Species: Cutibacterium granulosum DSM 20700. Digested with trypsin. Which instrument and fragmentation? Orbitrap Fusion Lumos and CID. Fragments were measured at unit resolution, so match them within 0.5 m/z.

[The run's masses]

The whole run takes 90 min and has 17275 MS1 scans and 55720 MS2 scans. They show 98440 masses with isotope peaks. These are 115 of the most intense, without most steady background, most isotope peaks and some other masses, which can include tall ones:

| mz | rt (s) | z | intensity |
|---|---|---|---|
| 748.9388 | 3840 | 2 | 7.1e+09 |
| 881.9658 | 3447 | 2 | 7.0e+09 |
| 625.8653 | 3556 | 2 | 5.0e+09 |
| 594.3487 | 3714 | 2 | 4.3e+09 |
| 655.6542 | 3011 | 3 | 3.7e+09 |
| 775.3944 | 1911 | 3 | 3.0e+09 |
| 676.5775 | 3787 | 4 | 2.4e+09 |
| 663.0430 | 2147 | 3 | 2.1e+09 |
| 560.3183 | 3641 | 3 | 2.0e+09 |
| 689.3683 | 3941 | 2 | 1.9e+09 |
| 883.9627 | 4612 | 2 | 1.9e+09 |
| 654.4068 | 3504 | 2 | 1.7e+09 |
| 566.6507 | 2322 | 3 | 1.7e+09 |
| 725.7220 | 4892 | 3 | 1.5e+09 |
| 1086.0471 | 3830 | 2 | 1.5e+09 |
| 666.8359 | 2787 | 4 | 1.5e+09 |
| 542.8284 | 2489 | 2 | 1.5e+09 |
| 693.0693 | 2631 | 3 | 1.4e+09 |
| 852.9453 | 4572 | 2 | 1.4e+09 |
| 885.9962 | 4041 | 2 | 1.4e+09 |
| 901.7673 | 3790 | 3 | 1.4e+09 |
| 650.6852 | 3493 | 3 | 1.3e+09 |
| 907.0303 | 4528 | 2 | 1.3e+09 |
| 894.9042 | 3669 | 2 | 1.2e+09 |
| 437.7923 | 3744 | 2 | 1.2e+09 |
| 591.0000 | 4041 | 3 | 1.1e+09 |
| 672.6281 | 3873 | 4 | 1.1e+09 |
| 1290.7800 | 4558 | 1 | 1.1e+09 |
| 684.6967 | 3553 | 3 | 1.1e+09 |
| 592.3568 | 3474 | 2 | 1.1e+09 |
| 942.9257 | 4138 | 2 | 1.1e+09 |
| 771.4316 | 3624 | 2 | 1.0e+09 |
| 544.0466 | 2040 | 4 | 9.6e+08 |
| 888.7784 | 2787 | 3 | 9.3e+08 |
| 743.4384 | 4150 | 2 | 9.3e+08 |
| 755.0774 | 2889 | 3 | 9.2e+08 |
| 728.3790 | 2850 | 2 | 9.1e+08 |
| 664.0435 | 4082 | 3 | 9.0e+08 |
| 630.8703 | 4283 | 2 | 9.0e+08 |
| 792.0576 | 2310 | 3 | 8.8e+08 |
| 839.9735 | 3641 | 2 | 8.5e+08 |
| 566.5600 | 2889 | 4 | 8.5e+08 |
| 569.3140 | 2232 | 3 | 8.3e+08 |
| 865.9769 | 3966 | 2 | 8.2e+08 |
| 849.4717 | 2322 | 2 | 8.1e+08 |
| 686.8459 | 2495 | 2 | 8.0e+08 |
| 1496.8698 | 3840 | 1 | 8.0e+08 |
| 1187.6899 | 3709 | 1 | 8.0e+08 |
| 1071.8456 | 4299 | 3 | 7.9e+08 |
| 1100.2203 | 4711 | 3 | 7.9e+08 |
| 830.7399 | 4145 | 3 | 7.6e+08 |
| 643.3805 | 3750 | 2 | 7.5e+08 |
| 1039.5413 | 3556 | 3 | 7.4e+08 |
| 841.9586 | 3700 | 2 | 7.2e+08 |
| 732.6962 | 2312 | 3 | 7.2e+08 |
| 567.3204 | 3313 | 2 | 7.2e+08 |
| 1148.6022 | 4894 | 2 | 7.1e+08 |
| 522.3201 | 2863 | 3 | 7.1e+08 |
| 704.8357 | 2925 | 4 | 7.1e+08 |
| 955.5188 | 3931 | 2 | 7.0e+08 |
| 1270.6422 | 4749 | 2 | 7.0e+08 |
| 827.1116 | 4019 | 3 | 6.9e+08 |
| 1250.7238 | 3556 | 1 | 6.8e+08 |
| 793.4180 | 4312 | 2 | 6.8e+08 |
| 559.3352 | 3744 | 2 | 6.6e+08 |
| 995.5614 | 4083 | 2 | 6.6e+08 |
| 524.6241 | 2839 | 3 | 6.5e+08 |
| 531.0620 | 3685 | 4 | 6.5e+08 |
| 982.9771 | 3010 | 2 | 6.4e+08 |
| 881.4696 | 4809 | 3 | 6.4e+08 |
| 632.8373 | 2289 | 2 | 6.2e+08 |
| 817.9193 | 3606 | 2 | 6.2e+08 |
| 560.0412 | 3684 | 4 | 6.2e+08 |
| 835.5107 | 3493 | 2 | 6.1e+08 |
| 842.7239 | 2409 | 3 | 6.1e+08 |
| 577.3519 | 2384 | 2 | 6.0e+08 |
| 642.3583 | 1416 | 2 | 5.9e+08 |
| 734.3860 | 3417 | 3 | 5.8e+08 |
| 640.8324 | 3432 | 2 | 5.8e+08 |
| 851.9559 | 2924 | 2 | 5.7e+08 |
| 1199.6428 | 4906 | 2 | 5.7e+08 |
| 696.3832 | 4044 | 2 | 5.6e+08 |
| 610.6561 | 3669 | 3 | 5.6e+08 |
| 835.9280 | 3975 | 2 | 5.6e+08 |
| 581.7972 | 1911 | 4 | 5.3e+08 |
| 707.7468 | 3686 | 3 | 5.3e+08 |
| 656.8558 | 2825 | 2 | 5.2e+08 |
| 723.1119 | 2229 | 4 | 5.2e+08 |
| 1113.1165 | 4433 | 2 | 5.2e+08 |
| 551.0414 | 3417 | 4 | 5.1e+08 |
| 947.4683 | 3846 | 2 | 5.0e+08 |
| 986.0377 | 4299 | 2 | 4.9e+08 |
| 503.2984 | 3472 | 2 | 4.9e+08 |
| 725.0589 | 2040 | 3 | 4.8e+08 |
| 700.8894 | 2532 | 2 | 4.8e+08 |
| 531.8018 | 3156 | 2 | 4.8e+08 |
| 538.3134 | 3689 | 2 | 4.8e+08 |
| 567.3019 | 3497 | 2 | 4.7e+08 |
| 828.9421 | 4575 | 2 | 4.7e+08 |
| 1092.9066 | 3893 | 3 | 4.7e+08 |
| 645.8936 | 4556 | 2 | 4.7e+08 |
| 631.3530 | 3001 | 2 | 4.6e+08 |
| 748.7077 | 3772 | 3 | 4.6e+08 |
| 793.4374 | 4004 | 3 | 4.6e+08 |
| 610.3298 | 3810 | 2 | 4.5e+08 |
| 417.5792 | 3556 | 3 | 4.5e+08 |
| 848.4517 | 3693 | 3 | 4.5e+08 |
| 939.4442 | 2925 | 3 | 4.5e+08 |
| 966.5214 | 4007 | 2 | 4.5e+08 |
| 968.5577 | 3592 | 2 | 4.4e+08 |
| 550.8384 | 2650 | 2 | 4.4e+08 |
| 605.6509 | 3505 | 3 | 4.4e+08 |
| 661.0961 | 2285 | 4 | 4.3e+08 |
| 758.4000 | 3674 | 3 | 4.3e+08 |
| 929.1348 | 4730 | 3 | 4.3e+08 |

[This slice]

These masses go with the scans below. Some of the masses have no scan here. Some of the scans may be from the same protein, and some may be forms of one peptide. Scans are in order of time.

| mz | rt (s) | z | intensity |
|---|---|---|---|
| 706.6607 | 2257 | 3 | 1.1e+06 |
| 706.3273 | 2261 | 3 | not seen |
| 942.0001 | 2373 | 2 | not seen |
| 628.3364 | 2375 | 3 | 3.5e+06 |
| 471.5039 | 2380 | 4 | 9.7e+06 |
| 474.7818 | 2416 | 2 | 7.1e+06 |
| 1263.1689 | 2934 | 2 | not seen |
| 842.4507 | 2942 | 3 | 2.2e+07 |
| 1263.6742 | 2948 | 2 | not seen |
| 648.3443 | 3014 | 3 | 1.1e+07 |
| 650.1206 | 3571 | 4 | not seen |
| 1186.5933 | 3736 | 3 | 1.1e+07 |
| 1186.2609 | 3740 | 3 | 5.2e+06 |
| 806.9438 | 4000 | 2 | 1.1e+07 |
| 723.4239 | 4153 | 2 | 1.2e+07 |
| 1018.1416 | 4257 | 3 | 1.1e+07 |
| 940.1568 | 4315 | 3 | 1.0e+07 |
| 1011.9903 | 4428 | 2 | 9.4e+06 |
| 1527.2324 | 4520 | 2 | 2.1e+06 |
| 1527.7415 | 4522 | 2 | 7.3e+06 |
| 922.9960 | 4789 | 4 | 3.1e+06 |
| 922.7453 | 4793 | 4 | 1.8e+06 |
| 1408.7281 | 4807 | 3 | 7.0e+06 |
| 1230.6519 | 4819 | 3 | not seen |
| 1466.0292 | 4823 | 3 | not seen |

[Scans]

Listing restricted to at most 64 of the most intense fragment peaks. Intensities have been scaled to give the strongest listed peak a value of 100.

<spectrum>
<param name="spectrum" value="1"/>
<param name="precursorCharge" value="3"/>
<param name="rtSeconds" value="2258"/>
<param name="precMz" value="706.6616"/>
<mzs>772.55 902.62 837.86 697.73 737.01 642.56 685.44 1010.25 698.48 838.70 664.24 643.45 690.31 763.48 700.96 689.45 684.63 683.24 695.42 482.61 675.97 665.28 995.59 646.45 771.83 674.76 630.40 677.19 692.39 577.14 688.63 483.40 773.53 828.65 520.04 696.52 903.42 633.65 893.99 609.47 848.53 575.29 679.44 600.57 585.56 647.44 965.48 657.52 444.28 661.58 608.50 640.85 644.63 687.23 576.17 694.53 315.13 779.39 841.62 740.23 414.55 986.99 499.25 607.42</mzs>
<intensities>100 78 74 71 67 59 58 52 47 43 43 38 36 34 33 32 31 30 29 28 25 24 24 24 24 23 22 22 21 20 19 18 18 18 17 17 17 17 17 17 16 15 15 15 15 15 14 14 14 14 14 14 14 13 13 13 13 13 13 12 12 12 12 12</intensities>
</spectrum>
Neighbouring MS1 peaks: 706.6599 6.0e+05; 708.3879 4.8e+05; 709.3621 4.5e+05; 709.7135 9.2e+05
Fragment ions:
690.31 y5
700.96 y11++
771.83 y13++ +AA
837.86 y14++ +M
315.13 b4
575.29 b6 +EM
444.28 b5 or y10+++
Assignment: AGGEEMAAALHDHHELWSR picked at isotope +1 (0.99)

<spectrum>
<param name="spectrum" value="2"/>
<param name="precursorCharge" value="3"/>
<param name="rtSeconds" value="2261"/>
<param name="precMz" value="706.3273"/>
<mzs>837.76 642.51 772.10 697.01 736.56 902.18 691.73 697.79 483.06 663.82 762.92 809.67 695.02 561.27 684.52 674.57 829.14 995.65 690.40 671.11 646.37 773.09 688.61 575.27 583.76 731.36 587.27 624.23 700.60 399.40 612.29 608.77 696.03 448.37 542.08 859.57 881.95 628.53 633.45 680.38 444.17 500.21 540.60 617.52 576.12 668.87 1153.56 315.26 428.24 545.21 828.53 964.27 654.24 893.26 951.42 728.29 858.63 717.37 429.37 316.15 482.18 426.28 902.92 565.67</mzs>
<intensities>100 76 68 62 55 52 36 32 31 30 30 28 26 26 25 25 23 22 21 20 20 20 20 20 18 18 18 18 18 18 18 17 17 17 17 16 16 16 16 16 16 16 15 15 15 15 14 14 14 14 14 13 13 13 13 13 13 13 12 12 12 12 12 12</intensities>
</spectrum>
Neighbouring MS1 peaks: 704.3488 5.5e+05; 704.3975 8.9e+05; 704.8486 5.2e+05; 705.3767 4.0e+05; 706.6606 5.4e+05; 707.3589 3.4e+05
Fragment ions:
448.37 y3 +WSR
561.27 y4 +L
690.40 y5 +E
483.06 y7++ +HH
608.77 y9++ +HD
736.56 y12++ +AAL
772.10 y13++ +A
837.76 y14++ +M
902.18 y15++ +E
663.82 y17+++ +GE
315.26 b4
444.17 b5 +E
575.27 b6 +M
646.37 b7 +A
717.37 b8 +A
1153.56 b12
426.28 b5-H2O
Assignment: AGGEEMAAALHDHHELWSR (0.99)

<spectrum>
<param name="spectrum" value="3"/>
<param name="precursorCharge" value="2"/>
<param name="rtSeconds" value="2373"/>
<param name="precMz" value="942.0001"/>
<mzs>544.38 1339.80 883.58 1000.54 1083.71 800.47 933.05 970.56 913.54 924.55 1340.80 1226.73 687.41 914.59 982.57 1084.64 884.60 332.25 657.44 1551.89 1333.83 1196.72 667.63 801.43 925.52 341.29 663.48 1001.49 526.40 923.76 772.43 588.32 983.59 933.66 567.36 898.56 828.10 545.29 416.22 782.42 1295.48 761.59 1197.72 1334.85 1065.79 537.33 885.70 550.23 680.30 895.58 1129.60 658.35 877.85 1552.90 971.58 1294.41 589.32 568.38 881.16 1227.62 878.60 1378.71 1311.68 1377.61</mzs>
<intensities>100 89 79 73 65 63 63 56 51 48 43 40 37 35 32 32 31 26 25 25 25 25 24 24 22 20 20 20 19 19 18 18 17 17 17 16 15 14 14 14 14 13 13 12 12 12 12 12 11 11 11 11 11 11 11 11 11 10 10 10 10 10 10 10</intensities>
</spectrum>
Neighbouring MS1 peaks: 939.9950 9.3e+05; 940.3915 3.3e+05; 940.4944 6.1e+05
Fragment ions:
332.25 y3 +KGK
544.38 y5 +PD
657.44 y6 +I
883.58 y8 +PE
970.56 y9 +S
1083.71 y10 +L
1196.72 y11 +I
1333.83 y12 +H
667.63 y12++
550.23 b5
687.41 b6 +H
800.47 b7 +I
913.54 b8 +L
1000.54 b9 +S
1226.73 b11 +PE
1339.80 b12 +I
1551.89 b14 +PD
526.40 y5-H2O
782.42 b7-H2O
895.58 b8-H2O
982.57 b9-H2O
772.43 a7
933.05 p-H2O++
545.29 y5 13C
658.35 y6 13C
801.43 b7 13C
884.60 y8 13C
914.59 b8 13C
971.58 y9 13C
983.59 b9-H2O 13C
1001.49 b9 13C
1084.64 y10 13C
1197.72 y11 13C
1227.62 b11 13C
1334.85 y12 13C
1340.80 b12 13C
1552.90 b14 13C
Assignment: ISAYDHILSPEIPDKGK (0.99)

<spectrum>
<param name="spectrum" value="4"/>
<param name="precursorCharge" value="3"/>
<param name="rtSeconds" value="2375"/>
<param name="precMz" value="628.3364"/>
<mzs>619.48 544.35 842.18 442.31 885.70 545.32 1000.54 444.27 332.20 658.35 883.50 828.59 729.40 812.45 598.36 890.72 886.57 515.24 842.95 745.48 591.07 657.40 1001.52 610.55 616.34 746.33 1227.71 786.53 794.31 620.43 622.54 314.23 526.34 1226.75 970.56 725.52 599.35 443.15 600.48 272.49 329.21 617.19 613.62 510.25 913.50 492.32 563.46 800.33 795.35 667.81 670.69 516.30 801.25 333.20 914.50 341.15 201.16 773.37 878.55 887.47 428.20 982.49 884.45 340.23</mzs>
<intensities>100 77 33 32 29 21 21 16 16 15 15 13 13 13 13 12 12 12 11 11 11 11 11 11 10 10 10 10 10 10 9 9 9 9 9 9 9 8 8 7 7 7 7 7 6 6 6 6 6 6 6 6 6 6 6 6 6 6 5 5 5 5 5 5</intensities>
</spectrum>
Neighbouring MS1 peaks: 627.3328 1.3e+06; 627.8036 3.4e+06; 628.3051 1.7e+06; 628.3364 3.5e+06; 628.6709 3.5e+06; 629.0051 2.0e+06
The same neutral mass as scan 3, in a different charge state and at about the same time. The peaks in common include that scan's b8, b9, b11, y3, y5, y6, y8 and y9.
Fragment ions:
332.20 y3 +KGK
544.35 y5 +PD
657.40 y6 +I
329.21 y6++
786.53 y7 +E
883.50 y8 +P
442.31 y8++
970.56 y9 +S
842.18 y15++
885.70 y16++ +S
201.16 b2 +IS
800.33 b7
913.50 b8 +L
1000.54 b9 +S
1226.75 b11 +PE
314.23 y3-H2O
526.34 y5-H2O
658.35 y12-H2O++
982.49 b9-H2O
622.54 p-H2O+++
545.32 y5 13C
884.45 y8 13C
1001.52 b9 13C
Assignment: ISAYDHILSPEIPDKGK (0.99)

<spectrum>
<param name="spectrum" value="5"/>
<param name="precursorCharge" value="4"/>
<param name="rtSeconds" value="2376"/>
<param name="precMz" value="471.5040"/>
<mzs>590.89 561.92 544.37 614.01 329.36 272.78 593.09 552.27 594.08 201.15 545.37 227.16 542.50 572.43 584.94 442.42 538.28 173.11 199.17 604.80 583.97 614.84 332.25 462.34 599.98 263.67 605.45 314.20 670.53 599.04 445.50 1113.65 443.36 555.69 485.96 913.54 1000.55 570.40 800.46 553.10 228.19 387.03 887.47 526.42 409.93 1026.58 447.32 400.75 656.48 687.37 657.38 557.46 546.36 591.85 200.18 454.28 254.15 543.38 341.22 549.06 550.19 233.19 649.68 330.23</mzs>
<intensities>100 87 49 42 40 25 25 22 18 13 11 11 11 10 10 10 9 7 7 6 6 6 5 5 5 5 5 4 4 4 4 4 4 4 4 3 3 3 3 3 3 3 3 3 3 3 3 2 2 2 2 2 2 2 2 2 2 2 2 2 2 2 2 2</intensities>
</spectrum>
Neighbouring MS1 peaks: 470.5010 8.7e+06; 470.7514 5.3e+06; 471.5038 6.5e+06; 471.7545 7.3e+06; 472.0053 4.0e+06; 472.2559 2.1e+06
The same neutral mass as scan 4, at another charge and at about the same time. Recurring here: scan 4's b2, b7, b8, b9, y3, y5, y6++ and y8++.
Fragment ions:
332.25 y3 +KGK
447.32 y4 +D
544.37 y5 +P
272.78 y5++
329.36 y6++ +I
442.42 y8++ +PE
485.96 y9++ +S
542.50 y10++ +L
599.04 y11++ +I
538.28 y14+++ +YDH
561.92 y15+++ +A
590.89 y16+++ +S
201.15 b2 +IS
687.37 b6
800.46 b7 +I
400.75 b7++
913.54 b8 +L
1000.55 b9 +S
614.01 b11++ +PE
670.53 b12++ +I
314.20 y3-H2O
526.42 y5-H2O
254.15 b3-H2O
173.11 a2
545.37 y5 13C
Assignment: ISAYDHILSPEIPDKGK (0.99)

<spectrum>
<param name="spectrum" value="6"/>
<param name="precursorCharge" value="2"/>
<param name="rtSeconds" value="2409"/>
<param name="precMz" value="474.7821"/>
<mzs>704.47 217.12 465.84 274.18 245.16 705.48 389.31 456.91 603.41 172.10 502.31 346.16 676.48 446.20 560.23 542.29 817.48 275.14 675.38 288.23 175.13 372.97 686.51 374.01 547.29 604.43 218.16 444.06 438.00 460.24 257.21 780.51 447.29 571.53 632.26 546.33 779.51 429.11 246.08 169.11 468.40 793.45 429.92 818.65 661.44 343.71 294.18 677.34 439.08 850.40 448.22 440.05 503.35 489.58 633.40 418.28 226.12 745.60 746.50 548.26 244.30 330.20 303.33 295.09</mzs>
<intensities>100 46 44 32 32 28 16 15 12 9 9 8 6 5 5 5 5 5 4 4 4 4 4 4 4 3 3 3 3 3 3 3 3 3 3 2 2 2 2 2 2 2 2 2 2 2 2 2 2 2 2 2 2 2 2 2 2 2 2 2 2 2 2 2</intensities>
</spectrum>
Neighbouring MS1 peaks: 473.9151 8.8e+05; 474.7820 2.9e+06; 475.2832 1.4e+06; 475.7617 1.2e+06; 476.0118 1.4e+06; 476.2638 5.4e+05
Fragment ions:
175.13 y1 +R
288.23 y2 +I
389.31 y3 +T
502.31 y4 +L
603.41 y5 +T
704.47 y6 +T
817.48 y7 +I
245.16 b2 +MI
346.16 b3 +T
447.29 b4 +T
560.23 b5 +L
661.44 b6 +T
686.51 y6-H2O
542.29 b5-H2O
217.12 a2
465.84 p-H2O++
503.35 y4 13C
604.43 y5 13C
705.48 y6 13C
818.65 y7 13C
Assignment: MITTLTIR (0.99)

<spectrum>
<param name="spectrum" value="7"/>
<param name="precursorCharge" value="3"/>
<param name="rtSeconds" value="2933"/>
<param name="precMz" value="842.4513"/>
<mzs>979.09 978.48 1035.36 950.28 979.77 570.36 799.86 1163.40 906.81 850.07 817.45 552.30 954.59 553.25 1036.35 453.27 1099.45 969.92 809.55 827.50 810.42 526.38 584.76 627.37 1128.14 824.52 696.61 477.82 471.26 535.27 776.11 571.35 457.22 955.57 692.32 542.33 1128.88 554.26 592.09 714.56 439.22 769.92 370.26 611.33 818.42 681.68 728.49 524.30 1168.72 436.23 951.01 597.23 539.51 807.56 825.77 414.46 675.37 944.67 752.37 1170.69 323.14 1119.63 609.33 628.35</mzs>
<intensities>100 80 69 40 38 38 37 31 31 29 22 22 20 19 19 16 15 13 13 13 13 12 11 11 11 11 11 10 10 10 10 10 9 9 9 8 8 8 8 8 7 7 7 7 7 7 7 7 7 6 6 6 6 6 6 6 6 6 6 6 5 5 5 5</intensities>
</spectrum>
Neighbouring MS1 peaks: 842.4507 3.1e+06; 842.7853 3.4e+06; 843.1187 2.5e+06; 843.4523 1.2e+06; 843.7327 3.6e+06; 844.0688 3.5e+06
Fragment ions:
817.45 y7
954.59 y8 +H
477.82 y8++
1168.72 y10 +TI
584.76 y10++
692.32 y12++ +TI
799.86 y14++ +SQ
850.07 y15++ +T
906.81 y16++ +L
950.28 y17++ +S
978.48 y18++ +G
1035.36 y19++ +L
1099.45 y20++ +Q
1163.40 y22++ +AG
776.11 y22+++
457.22 b5
570.36 b6 +L
627.37 b7 +G
714.56 b8 +S
827.50 b9 +L
1119.63 b22++
439.22 b5-H2O
552.30 b6-H2O
609.33 b7-H2O
542.33 a6
809.55 b9-H2O or y23+++
571.35 b6 13C
628.35 b7 13C
818.42 y7 13C
955.57 y8 13C
Assignment: VTAGQLGSLTSQTITIHGQSEQIR (0.99)

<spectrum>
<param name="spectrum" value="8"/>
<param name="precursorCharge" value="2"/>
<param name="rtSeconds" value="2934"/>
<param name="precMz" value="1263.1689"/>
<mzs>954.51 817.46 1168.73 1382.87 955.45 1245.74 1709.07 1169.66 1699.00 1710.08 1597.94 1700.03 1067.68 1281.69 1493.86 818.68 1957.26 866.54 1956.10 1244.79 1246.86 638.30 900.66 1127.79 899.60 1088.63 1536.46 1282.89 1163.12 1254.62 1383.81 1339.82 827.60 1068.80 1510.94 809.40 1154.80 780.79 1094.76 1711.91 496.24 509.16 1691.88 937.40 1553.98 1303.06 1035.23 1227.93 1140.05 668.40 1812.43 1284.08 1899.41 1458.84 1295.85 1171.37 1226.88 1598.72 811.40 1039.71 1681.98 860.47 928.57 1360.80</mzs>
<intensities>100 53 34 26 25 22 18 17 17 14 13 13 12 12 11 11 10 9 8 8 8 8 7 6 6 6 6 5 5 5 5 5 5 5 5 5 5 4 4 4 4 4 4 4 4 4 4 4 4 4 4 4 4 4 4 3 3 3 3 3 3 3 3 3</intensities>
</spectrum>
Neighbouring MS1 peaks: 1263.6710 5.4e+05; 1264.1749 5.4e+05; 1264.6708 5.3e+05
The same neutral mass as scan 7, in a different charge state and at about the same time. Recurring here: scan 7's b9, y7, y8, y10 and y19++.
Fragment ions:
817.46 y7
954.51 y8 +H
1067.68 y9 +I
1168.73 y10 +T
1281.69 y11 +I
1382.87 y12 +T
1510.94 y13 +Q
1597.94 y14 +S
1699.00 y15 +T
1956.10 y18 +GSL
1035.23 y19++ +L
1127.79 y21++ +GQ
827.60 b9
928.57 b10 +T
1244.79 b13 +SQT
1458.84 b15 +IT
1709.07 b17 +IH
1493.86 y13-NH3
1681.98 y15-NH3
1226.88 b13-H2O
1339.82 b14-H2O
1553.98 b16-H2O
900.66 a10
955.45 y8 13C
1068.80 y9 13C
1169.66 y10 13C
1282.89 y11 13C
1383.81 y12 13C
1700.03 y15 13C
1710.08 b17 13C
1957.26 y18 13C
Assignment: VTAGQLGSLTSQTITIHGQSEQIR (0.99)

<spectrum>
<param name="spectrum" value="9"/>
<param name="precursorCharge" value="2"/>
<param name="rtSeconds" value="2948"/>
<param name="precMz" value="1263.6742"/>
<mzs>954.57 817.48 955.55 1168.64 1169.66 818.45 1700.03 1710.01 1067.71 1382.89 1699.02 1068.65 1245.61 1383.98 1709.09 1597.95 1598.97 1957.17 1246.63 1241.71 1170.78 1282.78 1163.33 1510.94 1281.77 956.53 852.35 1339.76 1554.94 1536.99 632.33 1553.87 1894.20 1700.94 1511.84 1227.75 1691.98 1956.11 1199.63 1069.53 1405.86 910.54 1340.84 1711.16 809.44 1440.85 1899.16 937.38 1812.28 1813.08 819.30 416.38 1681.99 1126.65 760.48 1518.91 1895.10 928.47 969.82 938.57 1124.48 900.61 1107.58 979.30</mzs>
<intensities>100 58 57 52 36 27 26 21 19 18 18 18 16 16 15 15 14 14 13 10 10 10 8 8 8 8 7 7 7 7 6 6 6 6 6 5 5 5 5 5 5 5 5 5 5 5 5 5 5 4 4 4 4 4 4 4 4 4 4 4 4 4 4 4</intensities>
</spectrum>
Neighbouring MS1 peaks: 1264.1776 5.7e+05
Fragment ions:
416.38 y3 +QIR
632.33 y5 +SE
760.48 y6 +Q
817.48 y7 +G
954.57 y8 +H
1067.71 y9 +I
1168.64 y10 +T
1281.77 y11 +I
1382.89 y12 +T
1510.94 y13 +Q
1597.95 y14 +S
1699.02 y15 +T
1899.16 y17 +SL
1956.11 y18 +G
1163.33 y22++
1709.09 b17
1894.20 b19 +GQ
1681.99 y15-NH3
809.44 b9-H2O
910.54 b10-H2O
1126.65 b12-NH3
1227.75 b13-NH3
1339.76 b14-H2O
1440.85 b15-H2O
1553.87 b16-H2O
1554.94 b16-NH3
1691.98 b17-NH3
900.61 a10
818.45 y7 13C
955.55 y8 13C
1169.66 y10 13C
1383.98 y12 13C
1511.84 y13 13C
1598.97 y14 13C
1895.10 b19 13C
Assignment: VTAGQLGSLTSQTITIHGQSEQIR picked at isotope +1 (0.99)

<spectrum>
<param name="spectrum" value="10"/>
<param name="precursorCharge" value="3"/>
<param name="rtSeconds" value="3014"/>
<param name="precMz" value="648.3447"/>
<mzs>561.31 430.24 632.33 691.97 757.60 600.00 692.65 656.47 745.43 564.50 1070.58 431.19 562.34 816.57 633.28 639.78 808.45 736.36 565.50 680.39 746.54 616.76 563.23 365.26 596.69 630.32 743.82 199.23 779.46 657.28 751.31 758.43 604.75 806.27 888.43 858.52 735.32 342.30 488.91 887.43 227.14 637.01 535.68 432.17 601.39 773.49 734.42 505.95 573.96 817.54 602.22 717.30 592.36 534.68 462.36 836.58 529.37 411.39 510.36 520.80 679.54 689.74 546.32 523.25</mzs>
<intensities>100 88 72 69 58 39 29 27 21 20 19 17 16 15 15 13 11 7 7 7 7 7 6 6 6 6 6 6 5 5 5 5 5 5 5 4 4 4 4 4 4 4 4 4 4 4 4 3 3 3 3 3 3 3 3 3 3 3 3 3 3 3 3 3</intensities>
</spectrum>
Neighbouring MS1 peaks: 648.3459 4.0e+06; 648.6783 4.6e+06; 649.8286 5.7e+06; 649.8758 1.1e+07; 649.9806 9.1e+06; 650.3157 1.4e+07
Fragment ions:
430.24 y4
561.31 y5 +M
632.33 y6 +A
745.43 y7 +L
816.57 y8 +A
887.43 y9 +A
717.30 b6
564.50 b10++
600.00 b11++ +A
656.47 b12++ +L
691.97 b13++ +A
757.60 b14++ +M
431.19 y4 13C
562.34 y5 13C
633.28 y6 13C
746.54 y7 13C
817.54 y8 13C
Assignment: LHHDLTPELAALAMPSAR (0.99)

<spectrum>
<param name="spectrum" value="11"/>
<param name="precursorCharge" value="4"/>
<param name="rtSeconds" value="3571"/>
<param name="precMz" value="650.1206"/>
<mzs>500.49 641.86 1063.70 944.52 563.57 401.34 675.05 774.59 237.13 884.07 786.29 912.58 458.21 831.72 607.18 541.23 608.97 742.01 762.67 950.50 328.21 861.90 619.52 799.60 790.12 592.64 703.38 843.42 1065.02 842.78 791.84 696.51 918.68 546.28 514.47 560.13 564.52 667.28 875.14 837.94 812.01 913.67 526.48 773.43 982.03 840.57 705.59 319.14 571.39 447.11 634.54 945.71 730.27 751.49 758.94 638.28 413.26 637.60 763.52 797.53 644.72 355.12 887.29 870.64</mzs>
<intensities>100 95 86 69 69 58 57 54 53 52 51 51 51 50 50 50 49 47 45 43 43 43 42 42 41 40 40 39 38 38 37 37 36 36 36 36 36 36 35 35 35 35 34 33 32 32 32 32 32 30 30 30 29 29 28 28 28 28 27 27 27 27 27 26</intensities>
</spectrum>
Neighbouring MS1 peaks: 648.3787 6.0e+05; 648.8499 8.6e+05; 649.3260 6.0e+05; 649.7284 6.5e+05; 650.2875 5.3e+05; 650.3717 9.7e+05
Fragment ions:
696.51 y6
797.53 y7 +T
912.58 y8 +D
786.29 y15++
842.78 y16++ +L
514.47 b9++
843.42 b16++
751.49 b21+++
458.21 y13+++ or b8++
913.67 y8 13C
Assignment: HQVIVVTHLAQVAAFADTHLVVTK (0.25)

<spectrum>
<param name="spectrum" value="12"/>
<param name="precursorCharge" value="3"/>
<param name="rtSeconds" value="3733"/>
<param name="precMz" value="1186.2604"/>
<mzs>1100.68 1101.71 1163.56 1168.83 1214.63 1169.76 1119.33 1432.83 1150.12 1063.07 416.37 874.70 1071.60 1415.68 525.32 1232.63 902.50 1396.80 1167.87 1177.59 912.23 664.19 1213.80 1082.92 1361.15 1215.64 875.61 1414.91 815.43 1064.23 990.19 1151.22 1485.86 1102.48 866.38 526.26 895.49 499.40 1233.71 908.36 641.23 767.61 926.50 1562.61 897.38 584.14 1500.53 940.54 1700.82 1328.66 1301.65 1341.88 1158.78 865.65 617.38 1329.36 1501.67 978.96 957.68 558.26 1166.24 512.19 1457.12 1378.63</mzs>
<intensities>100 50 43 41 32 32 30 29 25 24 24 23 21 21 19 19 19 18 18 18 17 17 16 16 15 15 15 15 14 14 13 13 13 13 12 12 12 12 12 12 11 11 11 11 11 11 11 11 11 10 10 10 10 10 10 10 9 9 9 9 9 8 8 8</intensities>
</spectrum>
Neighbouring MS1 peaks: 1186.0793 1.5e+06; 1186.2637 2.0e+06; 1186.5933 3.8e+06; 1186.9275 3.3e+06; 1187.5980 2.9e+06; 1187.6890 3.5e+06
Fragment ions:
416.37 y4
874.70 y8
1100.68 y10 +PE
1213.80 y11 +L
1341.88 y12 +K
1485.86 y14 +GS
1063.07 y20++
1163.56 y22++ +SL
1457.12 y28++
1500.53 y29++ +S
558.26 b4
902.50 b8
1232.63 b11 +C[+57.0215]GI
1432.83 b13 +SL
978.96 b18++
895.49 b25+++
499.40 y5-H2O
1214.63 b11-H2O
1301.65 b12-H2O
1415.68 b13-NH3
875.61 y8 13C
1101.71 y10 13C
1233.71 b11 13C
Assignment: EYQHSGTVC[+57.0215]GISLPEGLQDGSKLPEPIFTPATK (0.90)

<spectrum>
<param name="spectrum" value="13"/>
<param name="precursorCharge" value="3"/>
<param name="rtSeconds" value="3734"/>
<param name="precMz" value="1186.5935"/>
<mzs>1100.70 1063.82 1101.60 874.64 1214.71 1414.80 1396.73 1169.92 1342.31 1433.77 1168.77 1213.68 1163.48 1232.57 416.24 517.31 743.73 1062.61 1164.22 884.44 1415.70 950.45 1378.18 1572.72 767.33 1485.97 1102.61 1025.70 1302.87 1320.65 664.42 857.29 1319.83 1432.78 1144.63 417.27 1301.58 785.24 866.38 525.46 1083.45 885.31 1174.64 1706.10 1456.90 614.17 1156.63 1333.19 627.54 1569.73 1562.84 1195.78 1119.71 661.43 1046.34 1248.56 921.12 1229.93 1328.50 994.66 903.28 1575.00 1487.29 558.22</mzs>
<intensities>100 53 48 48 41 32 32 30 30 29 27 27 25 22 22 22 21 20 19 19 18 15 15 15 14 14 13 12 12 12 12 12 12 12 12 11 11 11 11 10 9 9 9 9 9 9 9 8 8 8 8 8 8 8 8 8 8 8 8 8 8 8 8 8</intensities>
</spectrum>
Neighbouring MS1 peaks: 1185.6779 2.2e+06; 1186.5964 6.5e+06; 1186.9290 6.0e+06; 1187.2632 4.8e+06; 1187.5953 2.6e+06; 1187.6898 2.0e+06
Compared with scan 12, this peptide measures about 1.00 Da heavier. Shared peaks include scan 12's b4, b11, b13, y4, y8, y10, y11 and y14.
Fragment ions:
416.24 y4
517.31 y5 +T
664.42 y6 +F
874.64 y8 +PI
1100.70 y10 +PE
1213.68 y11 +L
1485.97 y14 +GSK
743.73 y14++
950.45 y18++
1063.82 y20++ +PE
1248.56 y24++
1328.50 y25++ +C[+57.0215]
1378.18 y26++ +V
1569.73 y30++
558.22 b4
1232.57 b11
1432.78 b13 +SL
1229.93 b23++
1195.78 y11-H2O
1319.83 y25-H2O++
884.44 b8-H2O
1301.58 b12-H2O
1562.84 b29-H2O++
885.31 b8-H2O 13C
1101.60 y10 13C
Assignment: EYQHSGTVC[+57.0215]GISLPEGLQ[+0.9840]DGSKLPEPIFTPATK (0.85)

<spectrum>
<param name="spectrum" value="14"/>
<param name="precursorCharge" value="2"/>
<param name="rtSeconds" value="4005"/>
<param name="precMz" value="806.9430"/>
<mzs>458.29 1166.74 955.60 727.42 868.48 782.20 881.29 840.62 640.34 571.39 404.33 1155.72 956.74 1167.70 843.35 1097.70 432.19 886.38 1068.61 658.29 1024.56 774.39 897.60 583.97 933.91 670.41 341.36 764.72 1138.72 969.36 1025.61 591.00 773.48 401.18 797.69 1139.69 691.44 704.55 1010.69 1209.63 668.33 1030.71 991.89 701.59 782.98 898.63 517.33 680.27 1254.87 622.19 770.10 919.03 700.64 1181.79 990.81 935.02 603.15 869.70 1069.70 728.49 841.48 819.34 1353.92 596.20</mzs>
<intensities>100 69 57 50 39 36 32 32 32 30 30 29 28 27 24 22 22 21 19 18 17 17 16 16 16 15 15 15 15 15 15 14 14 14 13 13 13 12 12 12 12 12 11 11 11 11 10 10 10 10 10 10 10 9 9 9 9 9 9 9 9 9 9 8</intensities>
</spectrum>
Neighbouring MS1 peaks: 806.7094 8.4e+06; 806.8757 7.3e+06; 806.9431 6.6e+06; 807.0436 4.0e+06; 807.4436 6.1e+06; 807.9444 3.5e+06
Fragment ions:
404.33 y4
517.33 y5 +I
727.42 y7 +PL
840.62 y8 +L
955.60 y9 +D
1068.61 y10 +L
1254.87 y12 +DA
1353.92 y13 +V
658.29 b7
773.48 b8 +D
886.38 b9 +L
1209.63 b12 +PLI
640.34 b7-H2O
868.48 b9-H2O
728.49 y7 13C
841.48 y8 13C
956.74 y9 13C
1069.70 y10 13C
Assignment: ATSVDALDLPLIAEGK (0.99)

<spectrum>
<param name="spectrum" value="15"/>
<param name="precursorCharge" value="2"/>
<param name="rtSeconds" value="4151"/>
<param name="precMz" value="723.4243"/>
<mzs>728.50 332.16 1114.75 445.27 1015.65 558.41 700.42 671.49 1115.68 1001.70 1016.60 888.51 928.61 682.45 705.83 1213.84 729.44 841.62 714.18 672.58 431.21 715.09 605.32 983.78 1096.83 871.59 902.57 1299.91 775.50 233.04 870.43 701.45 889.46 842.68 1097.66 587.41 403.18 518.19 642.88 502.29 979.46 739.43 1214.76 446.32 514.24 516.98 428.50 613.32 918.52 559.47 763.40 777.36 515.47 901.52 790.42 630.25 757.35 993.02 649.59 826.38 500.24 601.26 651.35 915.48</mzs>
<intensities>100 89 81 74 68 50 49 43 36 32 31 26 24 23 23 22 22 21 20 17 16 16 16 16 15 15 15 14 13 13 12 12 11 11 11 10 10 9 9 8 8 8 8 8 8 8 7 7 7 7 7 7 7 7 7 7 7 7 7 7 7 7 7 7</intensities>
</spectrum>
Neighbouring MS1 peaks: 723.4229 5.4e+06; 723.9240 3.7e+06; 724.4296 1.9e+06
Fragment ions:
445.27 y4
558.41 y5 +L
671.49 y6 +L
728.50 y7 +G
841.62 y8 +L
928.61 y9 +S
1015.65 y10 +S
1114.75 y11 +V
1213.84 y12 +V
233.04 b2 +TM
431.21 b4 +VV
518.19 b5 +S
605.32 b6 +S
775.50 b8 +LG
888.51 b9 +L
1001.70 b10 +L
1299.91 b13 +LGQ
500.24 b5-H2O
587.41 b6-H2O
700.42 b7-H2O
757.35 b8-H2O
870.43 b9-H2O
403.18 a4
332.16 b3 or y3
446.32 y4 13C
559.47 y5 13C
672.58 y6 13C
701.45 b7-H2O 13C
729.44 y7 13C
842.68 y8 13C
889.46 b9 13C
1016.60 y10 13C
1115.68 y11 13C
1214.76 y12 13C
Assignment: TMVVSSLGLLLGQK (0.99)

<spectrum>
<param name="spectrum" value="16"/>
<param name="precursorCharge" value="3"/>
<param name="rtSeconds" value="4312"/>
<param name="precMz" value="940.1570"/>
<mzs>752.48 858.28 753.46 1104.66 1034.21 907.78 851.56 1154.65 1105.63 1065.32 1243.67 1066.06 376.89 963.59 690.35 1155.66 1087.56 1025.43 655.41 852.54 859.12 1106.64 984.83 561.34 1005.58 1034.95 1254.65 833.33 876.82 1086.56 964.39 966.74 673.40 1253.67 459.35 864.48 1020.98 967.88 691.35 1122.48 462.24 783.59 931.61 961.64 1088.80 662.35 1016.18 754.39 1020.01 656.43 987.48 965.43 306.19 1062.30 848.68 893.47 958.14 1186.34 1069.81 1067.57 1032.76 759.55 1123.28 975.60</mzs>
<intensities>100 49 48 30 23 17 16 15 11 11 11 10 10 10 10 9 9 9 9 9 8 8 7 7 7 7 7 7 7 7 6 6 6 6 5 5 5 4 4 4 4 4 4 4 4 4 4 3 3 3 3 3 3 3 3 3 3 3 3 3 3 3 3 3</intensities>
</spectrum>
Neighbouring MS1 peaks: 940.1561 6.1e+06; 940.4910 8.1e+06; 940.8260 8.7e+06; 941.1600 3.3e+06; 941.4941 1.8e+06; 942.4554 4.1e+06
Fragment ions:
459.35 y4
655.41 y6 +PV
752.48 y7 +P
376.89 y7++
851.56 y8 +V
1067.57 y10 +TD
1154.65 y11 +S
1253.67 y12 +V
858.28 y16++
907.78 y17++ +V
1065.32 y20++ +SDI
690.35 b5
1005.58 b8 +SDI
1104.66 b9 +V
783.59 b13++
1034.21 b18++
673.40 b5-NH3
987.48 b8-H2O
1086.56 b9-H2O
1087.56 b9-NH3
306.19 a2
662.35 a5
656.43 y6 13C
691.35 b5 13C
753.46 y7 13C
852.54 y8 13C
1105.63 b9 13C
1155.66 y11 13C
Assignment: WFDQLSDIVPNHLVSTDVPPVVQGR (0.99)

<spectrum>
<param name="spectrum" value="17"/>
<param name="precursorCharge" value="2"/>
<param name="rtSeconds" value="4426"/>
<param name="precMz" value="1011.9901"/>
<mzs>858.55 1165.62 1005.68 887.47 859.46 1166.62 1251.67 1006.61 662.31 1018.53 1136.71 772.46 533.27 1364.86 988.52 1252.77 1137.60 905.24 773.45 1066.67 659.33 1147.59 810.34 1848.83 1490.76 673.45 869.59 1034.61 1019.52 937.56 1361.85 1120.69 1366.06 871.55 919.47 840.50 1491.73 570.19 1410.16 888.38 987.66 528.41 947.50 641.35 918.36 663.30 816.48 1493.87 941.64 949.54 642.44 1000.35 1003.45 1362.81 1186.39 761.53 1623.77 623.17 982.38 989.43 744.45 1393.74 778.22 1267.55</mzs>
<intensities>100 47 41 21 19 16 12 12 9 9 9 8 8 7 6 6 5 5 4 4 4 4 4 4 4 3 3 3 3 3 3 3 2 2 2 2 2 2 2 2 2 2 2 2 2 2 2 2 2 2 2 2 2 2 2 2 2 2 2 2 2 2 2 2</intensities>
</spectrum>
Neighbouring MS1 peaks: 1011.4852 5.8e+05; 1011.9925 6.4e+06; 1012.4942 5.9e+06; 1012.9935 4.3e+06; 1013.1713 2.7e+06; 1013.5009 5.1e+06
Fragment ions:
533.27 y4
662.31 y5 +E
761.53 y6 +V
858.55 y7 +P
1005.68 y8 +F
1136.71 y9 +M
1251.67 y10 +D
1364.86 y11 +L
659.33 b6
772.46 b7 +L
887.47 b8 +D
1018.53 b9 +M
1165.62 b10 +F
1361.85 b12 +PV
1490.76 b13 +E
1848.83 b16 +C[+57.0215]VV
840.50 y7-H2O
987.66 y8-H2O
988.52 y8-NH3
641.35 b6-H2O
869.59 b8-H2O
1147.59 b10-H2O
663.30 y5 13C
773.45 b7 13C
859.46 y7 13C
888.38 b8 13C
989.43 y8-NH3 13C
1006.61 y8 13C
1019.52 b9 13C
1166.62 b10 13C
1252.77 y10 13C
1362.81 b12 13C
1491.73 b13 13C
Assignment: AMVVEELDMFPVEC[+57.0215]VVR (0.99)

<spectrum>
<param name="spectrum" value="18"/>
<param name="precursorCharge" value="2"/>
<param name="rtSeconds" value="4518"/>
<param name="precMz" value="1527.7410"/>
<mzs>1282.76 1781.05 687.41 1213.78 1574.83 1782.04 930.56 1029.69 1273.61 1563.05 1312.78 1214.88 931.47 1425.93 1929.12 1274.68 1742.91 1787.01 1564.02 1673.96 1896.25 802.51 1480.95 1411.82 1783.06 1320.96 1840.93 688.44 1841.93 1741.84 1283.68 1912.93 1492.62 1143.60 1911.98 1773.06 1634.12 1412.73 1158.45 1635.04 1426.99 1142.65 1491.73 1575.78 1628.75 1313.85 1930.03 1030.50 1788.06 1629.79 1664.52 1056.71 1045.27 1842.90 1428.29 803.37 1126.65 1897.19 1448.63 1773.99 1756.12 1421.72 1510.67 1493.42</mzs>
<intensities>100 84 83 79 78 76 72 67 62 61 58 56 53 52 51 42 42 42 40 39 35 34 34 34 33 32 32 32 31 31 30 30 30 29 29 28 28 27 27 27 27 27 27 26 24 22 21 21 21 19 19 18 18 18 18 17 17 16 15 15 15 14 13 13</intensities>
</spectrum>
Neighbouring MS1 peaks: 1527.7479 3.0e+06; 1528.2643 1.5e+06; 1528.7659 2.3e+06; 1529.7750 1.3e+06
Fragment ions:
802.51 y7
930.56 y9 +GA
1029.69 y10 +V
1142.65 y11 +I
1213.78 y12 +A
1312.78 y13 +V
1425.93 y14 +L
1563.05 y15 +H
1634.12 y16 +A
1781.05 y17 +F
1896.25 y18 +D
1158.45 b10
1273.61 b11 +D
1491.73 b13 +FA
1628.75 b14 +H
1741.84 b15 +L
1840.93 b16 +V
1911.98 b17 +A
687.41 b6 or y6
1126.65 b21++ or y21++
803.37 y7 13C
1030.50 y10 13C
1214.88 y12 13C
1274.68 b11 13C
1313.85 y13 13C
1426.99 y14 13C
1492.62 b13 13C
1564.02 y15 13C
1629.79 b14 13C
1635.04 y16 13C
1782.04 y17 13C
1841.93 b16 13C
1897.19 y18 13C
1912.93 b17 13C
Assignment: AEYGEHDENIDFAHLVAIVGADAAEQLR picked at isotope +1 (0.99)

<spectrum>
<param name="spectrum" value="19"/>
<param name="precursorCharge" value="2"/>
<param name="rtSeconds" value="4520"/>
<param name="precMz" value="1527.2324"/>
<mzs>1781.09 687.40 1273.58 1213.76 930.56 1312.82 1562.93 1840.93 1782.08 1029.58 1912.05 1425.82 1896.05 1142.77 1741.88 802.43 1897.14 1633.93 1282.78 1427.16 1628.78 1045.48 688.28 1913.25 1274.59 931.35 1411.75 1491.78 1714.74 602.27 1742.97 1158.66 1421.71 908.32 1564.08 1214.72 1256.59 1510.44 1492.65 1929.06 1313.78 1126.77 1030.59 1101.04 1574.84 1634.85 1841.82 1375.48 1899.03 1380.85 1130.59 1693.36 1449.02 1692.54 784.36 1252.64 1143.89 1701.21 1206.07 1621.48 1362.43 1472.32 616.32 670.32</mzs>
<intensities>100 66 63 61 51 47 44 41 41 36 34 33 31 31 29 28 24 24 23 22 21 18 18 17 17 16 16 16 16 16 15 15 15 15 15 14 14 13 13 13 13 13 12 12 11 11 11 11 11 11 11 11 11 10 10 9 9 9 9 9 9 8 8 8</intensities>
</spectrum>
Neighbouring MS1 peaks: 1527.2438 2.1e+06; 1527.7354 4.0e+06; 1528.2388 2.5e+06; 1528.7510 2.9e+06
Fragment ions:
616.32 y5
930.56 y9
1029.58 y10 +V
1142.77 y11 +I
1213.76 y12 +A
1312.82 y13 +V
1425.82 y14 +L
1562.93 y15 +H
1633.93 y16 +A
1781.09 y17 +F
1896.05 y18 +D
1252.64 y23++
1045.48 b9
1158.66 b10 +I
1273.58 b11 +D
1628.78 b14 +FAH
1741.88 b15 +L
1840.93 b16 +V
1912.05 b17 +A
784.36 b7-H2O
1256.59 b11-NH3
1130.59 a10
687.40 b6 or y6
802.43 b7 or y7
1126.77 y21++ or b21++
1491.78 b13 or y27++
1030.59 y10 13C
1143.89 y11 13C
1214.72 y12 13C
1274.59 b11 13C
1313.78 y13 13C
1564.08 y15 13C
1634.85 y16 13C
1742.97 b15 13C
1782.08 y17 13C
1841.82 b16 13C
1897.14 y18 13C
1913.25 b17 13C
Assignment: AEYGEHDENIDFAHLVAIVGADAAEQLR (0.99)

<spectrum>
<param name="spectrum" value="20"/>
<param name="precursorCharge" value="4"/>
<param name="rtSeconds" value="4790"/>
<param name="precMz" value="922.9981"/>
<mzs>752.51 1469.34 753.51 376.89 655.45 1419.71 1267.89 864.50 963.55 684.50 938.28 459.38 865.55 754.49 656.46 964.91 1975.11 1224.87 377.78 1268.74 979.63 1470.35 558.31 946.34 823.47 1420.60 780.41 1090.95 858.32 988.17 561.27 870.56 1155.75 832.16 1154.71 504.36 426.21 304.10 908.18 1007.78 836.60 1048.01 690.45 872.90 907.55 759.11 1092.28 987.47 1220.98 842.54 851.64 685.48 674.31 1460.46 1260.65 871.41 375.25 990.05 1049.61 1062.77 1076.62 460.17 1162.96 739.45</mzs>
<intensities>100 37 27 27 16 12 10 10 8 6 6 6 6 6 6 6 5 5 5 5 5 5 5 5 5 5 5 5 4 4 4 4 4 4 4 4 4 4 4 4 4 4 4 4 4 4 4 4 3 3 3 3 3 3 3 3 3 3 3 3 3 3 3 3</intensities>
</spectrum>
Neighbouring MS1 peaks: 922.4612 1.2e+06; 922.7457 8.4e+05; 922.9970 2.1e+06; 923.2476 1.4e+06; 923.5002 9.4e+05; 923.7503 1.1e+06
Fragment ions:
459.38 y4
558.31 y5 +V
655.45 y6 +P
752.51 y7 +P
376.89 y7++
851.64 y8 +V
1154.71 y11 +STD
908.18 y17++
684.50 b7
870.56 b8 +W
938.28 b16++
1267.89 b22++
1419.71 b25++ +STD
1469.34 b26++ +V
1049.61 y10-H2O
842.54 a8
685.48 b7 13C
753.51 y7 13C
871.41 b8 13C
Assignment: VLTGISLWWFDQLSDIVPN[+0.9840]HLVSTDVPPVVQGR (0.50); else VLTGISLWWFDQLSDIVPNHLVSTDVPPVVQGR picked at isotope +1 (0.30); else VLTGISLWWFDQ[+0.9840]LSDIVPNHLVSTDVPPVVQGR (0.05)
Either deamidation, or the instrument picked a heavier isotope.

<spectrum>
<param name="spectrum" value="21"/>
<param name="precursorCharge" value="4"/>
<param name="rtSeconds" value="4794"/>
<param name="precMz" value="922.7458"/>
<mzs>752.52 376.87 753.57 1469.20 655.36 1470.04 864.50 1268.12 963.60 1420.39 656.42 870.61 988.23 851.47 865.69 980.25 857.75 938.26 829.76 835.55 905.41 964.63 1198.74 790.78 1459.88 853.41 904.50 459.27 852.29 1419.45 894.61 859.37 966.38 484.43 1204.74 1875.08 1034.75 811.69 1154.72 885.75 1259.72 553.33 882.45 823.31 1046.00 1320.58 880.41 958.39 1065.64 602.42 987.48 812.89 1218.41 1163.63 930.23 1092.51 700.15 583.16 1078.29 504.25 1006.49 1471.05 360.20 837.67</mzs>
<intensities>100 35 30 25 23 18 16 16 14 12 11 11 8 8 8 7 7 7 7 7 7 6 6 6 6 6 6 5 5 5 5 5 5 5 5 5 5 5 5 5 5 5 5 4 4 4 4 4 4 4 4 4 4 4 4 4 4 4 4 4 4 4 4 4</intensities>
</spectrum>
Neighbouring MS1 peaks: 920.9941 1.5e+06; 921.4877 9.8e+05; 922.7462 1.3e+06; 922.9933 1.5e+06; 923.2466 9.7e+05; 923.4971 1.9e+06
Compared with scan 16, this peptide measures about 869.50 Da heavier. Shared peaks include scan 16's y4, y6, y7, y7++, y8 and y11. Moved by the same mass, divided by the ion's charge: scan 16's b8 to 1875.08 (b16 here), b13++ to 1218.41 (b21++ here), b18++ to 1469.20 (b26++ here).
Fragment ions:
360.20 y3 +QGR
459.27 y4 +V
655.36 y6 +PV
752.52 y7 +P
376.87 y7++
851.47 y8 +V
966.38 y9 +D
1154.72 y11 +ST
484.43 b5
870.61 b8 +SLW
1875.08 b16
938.26 b16++
987.48 b17++ +V
1218.41 b21++
1268.12 b22++ +V
1419.45 b25++ +STD
1469.20 b26++ +V
553.33 b6-H2O
1459.88 b26-H2O++
656.42 y6 13C
753.57 y7 13C
852.29 y8 13C
Assignment: VLTGISLWWFDQLSDIVPNHLVSTDVPPVVQGR (0.90)

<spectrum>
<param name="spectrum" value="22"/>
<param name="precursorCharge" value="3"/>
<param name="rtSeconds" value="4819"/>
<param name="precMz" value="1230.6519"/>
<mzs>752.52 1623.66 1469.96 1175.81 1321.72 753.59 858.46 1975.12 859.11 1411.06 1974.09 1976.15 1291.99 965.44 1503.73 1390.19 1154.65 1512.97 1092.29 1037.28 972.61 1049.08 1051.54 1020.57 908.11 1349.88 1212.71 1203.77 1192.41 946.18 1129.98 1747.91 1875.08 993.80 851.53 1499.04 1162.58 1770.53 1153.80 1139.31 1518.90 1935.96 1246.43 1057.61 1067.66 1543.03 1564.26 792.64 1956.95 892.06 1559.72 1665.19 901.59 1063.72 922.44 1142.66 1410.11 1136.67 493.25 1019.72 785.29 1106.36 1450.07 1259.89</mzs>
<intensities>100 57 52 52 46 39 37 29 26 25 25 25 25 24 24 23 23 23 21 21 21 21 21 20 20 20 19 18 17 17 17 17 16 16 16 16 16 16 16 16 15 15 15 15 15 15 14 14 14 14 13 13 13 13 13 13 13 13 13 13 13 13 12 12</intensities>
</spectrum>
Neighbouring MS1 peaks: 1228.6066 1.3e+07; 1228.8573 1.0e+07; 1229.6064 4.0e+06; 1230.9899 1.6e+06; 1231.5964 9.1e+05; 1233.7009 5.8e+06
Fragment ions:
752.52 y7
851.53 y8 +V
1067.66 y10 +TD
1154.65 y11 +S
858.46 y16++
908.11 y17++ +V
1410.11 y25++
1203.77 b10
1875.08 b16
1974.09 b17 +V
1162.58 b20++ +PN[+0.9840]H
1136.67 y11-H2O
1503.73 y14 or y26++
1559.72 b13 or y27++
753.59 y7 13C
1975.12 b17 13C
Assignment: VLTGISLWWFDQLSDIVPN[+0.9840]HLVSTDVPPVVQGR picked at isotope +1 (0.75)

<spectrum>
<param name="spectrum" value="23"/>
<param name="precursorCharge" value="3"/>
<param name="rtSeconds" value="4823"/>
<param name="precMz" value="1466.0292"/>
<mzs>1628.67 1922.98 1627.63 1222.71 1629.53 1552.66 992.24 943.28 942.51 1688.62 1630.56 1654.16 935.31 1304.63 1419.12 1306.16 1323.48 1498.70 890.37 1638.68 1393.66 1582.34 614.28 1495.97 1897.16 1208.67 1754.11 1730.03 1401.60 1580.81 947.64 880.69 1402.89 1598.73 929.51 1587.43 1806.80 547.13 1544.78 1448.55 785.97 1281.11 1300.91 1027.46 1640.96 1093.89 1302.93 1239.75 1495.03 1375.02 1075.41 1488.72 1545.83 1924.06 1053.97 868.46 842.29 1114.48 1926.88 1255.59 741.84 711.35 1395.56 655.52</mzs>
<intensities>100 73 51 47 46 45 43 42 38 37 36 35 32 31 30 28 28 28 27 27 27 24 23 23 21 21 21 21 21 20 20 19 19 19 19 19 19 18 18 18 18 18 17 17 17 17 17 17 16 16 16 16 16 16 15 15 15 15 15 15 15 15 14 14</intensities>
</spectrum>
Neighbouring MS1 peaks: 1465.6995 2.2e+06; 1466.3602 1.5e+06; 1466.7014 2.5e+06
Fragment ions: -
Assignment: none found

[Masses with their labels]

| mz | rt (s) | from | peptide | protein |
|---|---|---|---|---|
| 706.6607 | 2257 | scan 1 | AGGEEMAAALHDHHELWSR picked at isotope +1 | DNA repair protein RecN (U1FEQ8) |
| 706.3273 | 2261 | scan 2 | AGGEEMAAALHDHHELWSR | DNA repair protein RecN (U1FEQ8) |
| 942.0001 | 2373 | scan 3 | ISAYDHILSPEIPDKGK | purS |
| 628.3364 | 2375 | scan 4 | ISAYDHILSPEIPDKGK | purS |
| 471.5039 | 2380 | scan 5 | ISAYDHILSPEIPDKGK | purS |
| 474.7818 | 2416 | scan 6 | MITTLTIR | DNA repair protein RecN (U1FEQ8) |
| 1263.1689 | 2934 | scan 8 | VTAGQLGSLTSQTITIHGQSEQIR | DNA repair protein RecN (U1FEQ8) |
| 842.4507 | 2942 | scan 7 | VTAGQLGSLTSQTITIHGQSEQIR | DNA repair protein RecN (U1FEQ8) |
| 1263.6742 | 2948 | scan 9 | VTAGQLGSLTSQTITIHGQSEQIR picked at isotope +1 | DNA repair protein RecN (U1FEQ8) |
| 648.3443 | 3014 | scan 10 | LHHDLTPELAALAMPSAR | DNA repair protein RecN (U1FEQ8) |
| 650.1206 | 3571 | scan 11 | HQVIVVTHLAQVAAFADTHLVVTK (only a guess) | DNA repair protein RecN (U1FEQ8), if the peptide is right |
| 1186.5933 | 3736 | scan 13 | EYQHSGTVC[+57.0215]GISLPEGLQ[+0.9840]DGSKLPEPIFTPATK | purS |
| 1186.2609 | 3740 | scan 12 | EYQHSGTVC[+57.0215]GISLPEGLQDGSKLPEPIFTPATK | purS |
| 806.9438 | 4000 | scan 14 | ATSVDALDLPLIAEGK | purS |
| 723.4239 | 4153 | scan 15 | TMVVSSLGLLLGQK | DNA repair protein RecN (U1FEQ8) |
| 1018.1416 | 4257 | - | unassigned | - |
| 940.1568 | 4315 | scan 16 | WFDQLSDIVPNHLVSTDVPPVVQGR | purS |
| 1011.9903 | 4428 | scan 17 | AMVVEELDMFPVEC[+57.0215]VVR | purS |
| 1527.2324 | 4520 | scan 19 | AEYGEHDENIDFAHLVAIVGADAAEQLR | purS |
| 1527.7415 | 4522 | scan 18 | AEYGEHDENIDFAHLVAIVGADAAEQLR picked at isotope +1 | purS |
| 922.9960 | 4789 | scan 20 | VLTGISLWWFDQLSDIVPN[+0.9840]HLVSTDVPPVVQGR (uncertain) | purS |
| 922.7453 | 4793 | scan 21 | VLTGISLWWFDQLSDIVPNHLVSTDVPPVVQGR | purS |
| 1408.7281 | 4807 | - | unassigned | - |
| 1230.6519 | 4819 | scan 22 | VLTGISLWWFDQLSDIVPN[+0.9840]HLVSTDVPPVVQGR picked at isotope +1 (uncertain) | purS, if the peptide is right |
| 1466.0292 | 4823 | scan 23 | unassigned | - |

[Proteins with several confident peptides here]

- Scans 1, 2, 6, 7, 8, 9, 10 and 15: 5 peptides of DNA repair protein RecN (H641_02538, U1FEQ8). These scans cover residues 9-16, 44-57, 119-142, 156-174 and 389-406 of its 577 residues. Scan 11 may belong here too.
- Scans 3, 4, 5, 12, 13, 14, 16, 17, 18, 19, 20 and 21: 7 peptides of Multifunctional fusion protein (purS, A0A9X5LUQ0). These scans cover residues 2-17, 38-104 and 114-174 of its 400 residues. Scan 22 may belong here too.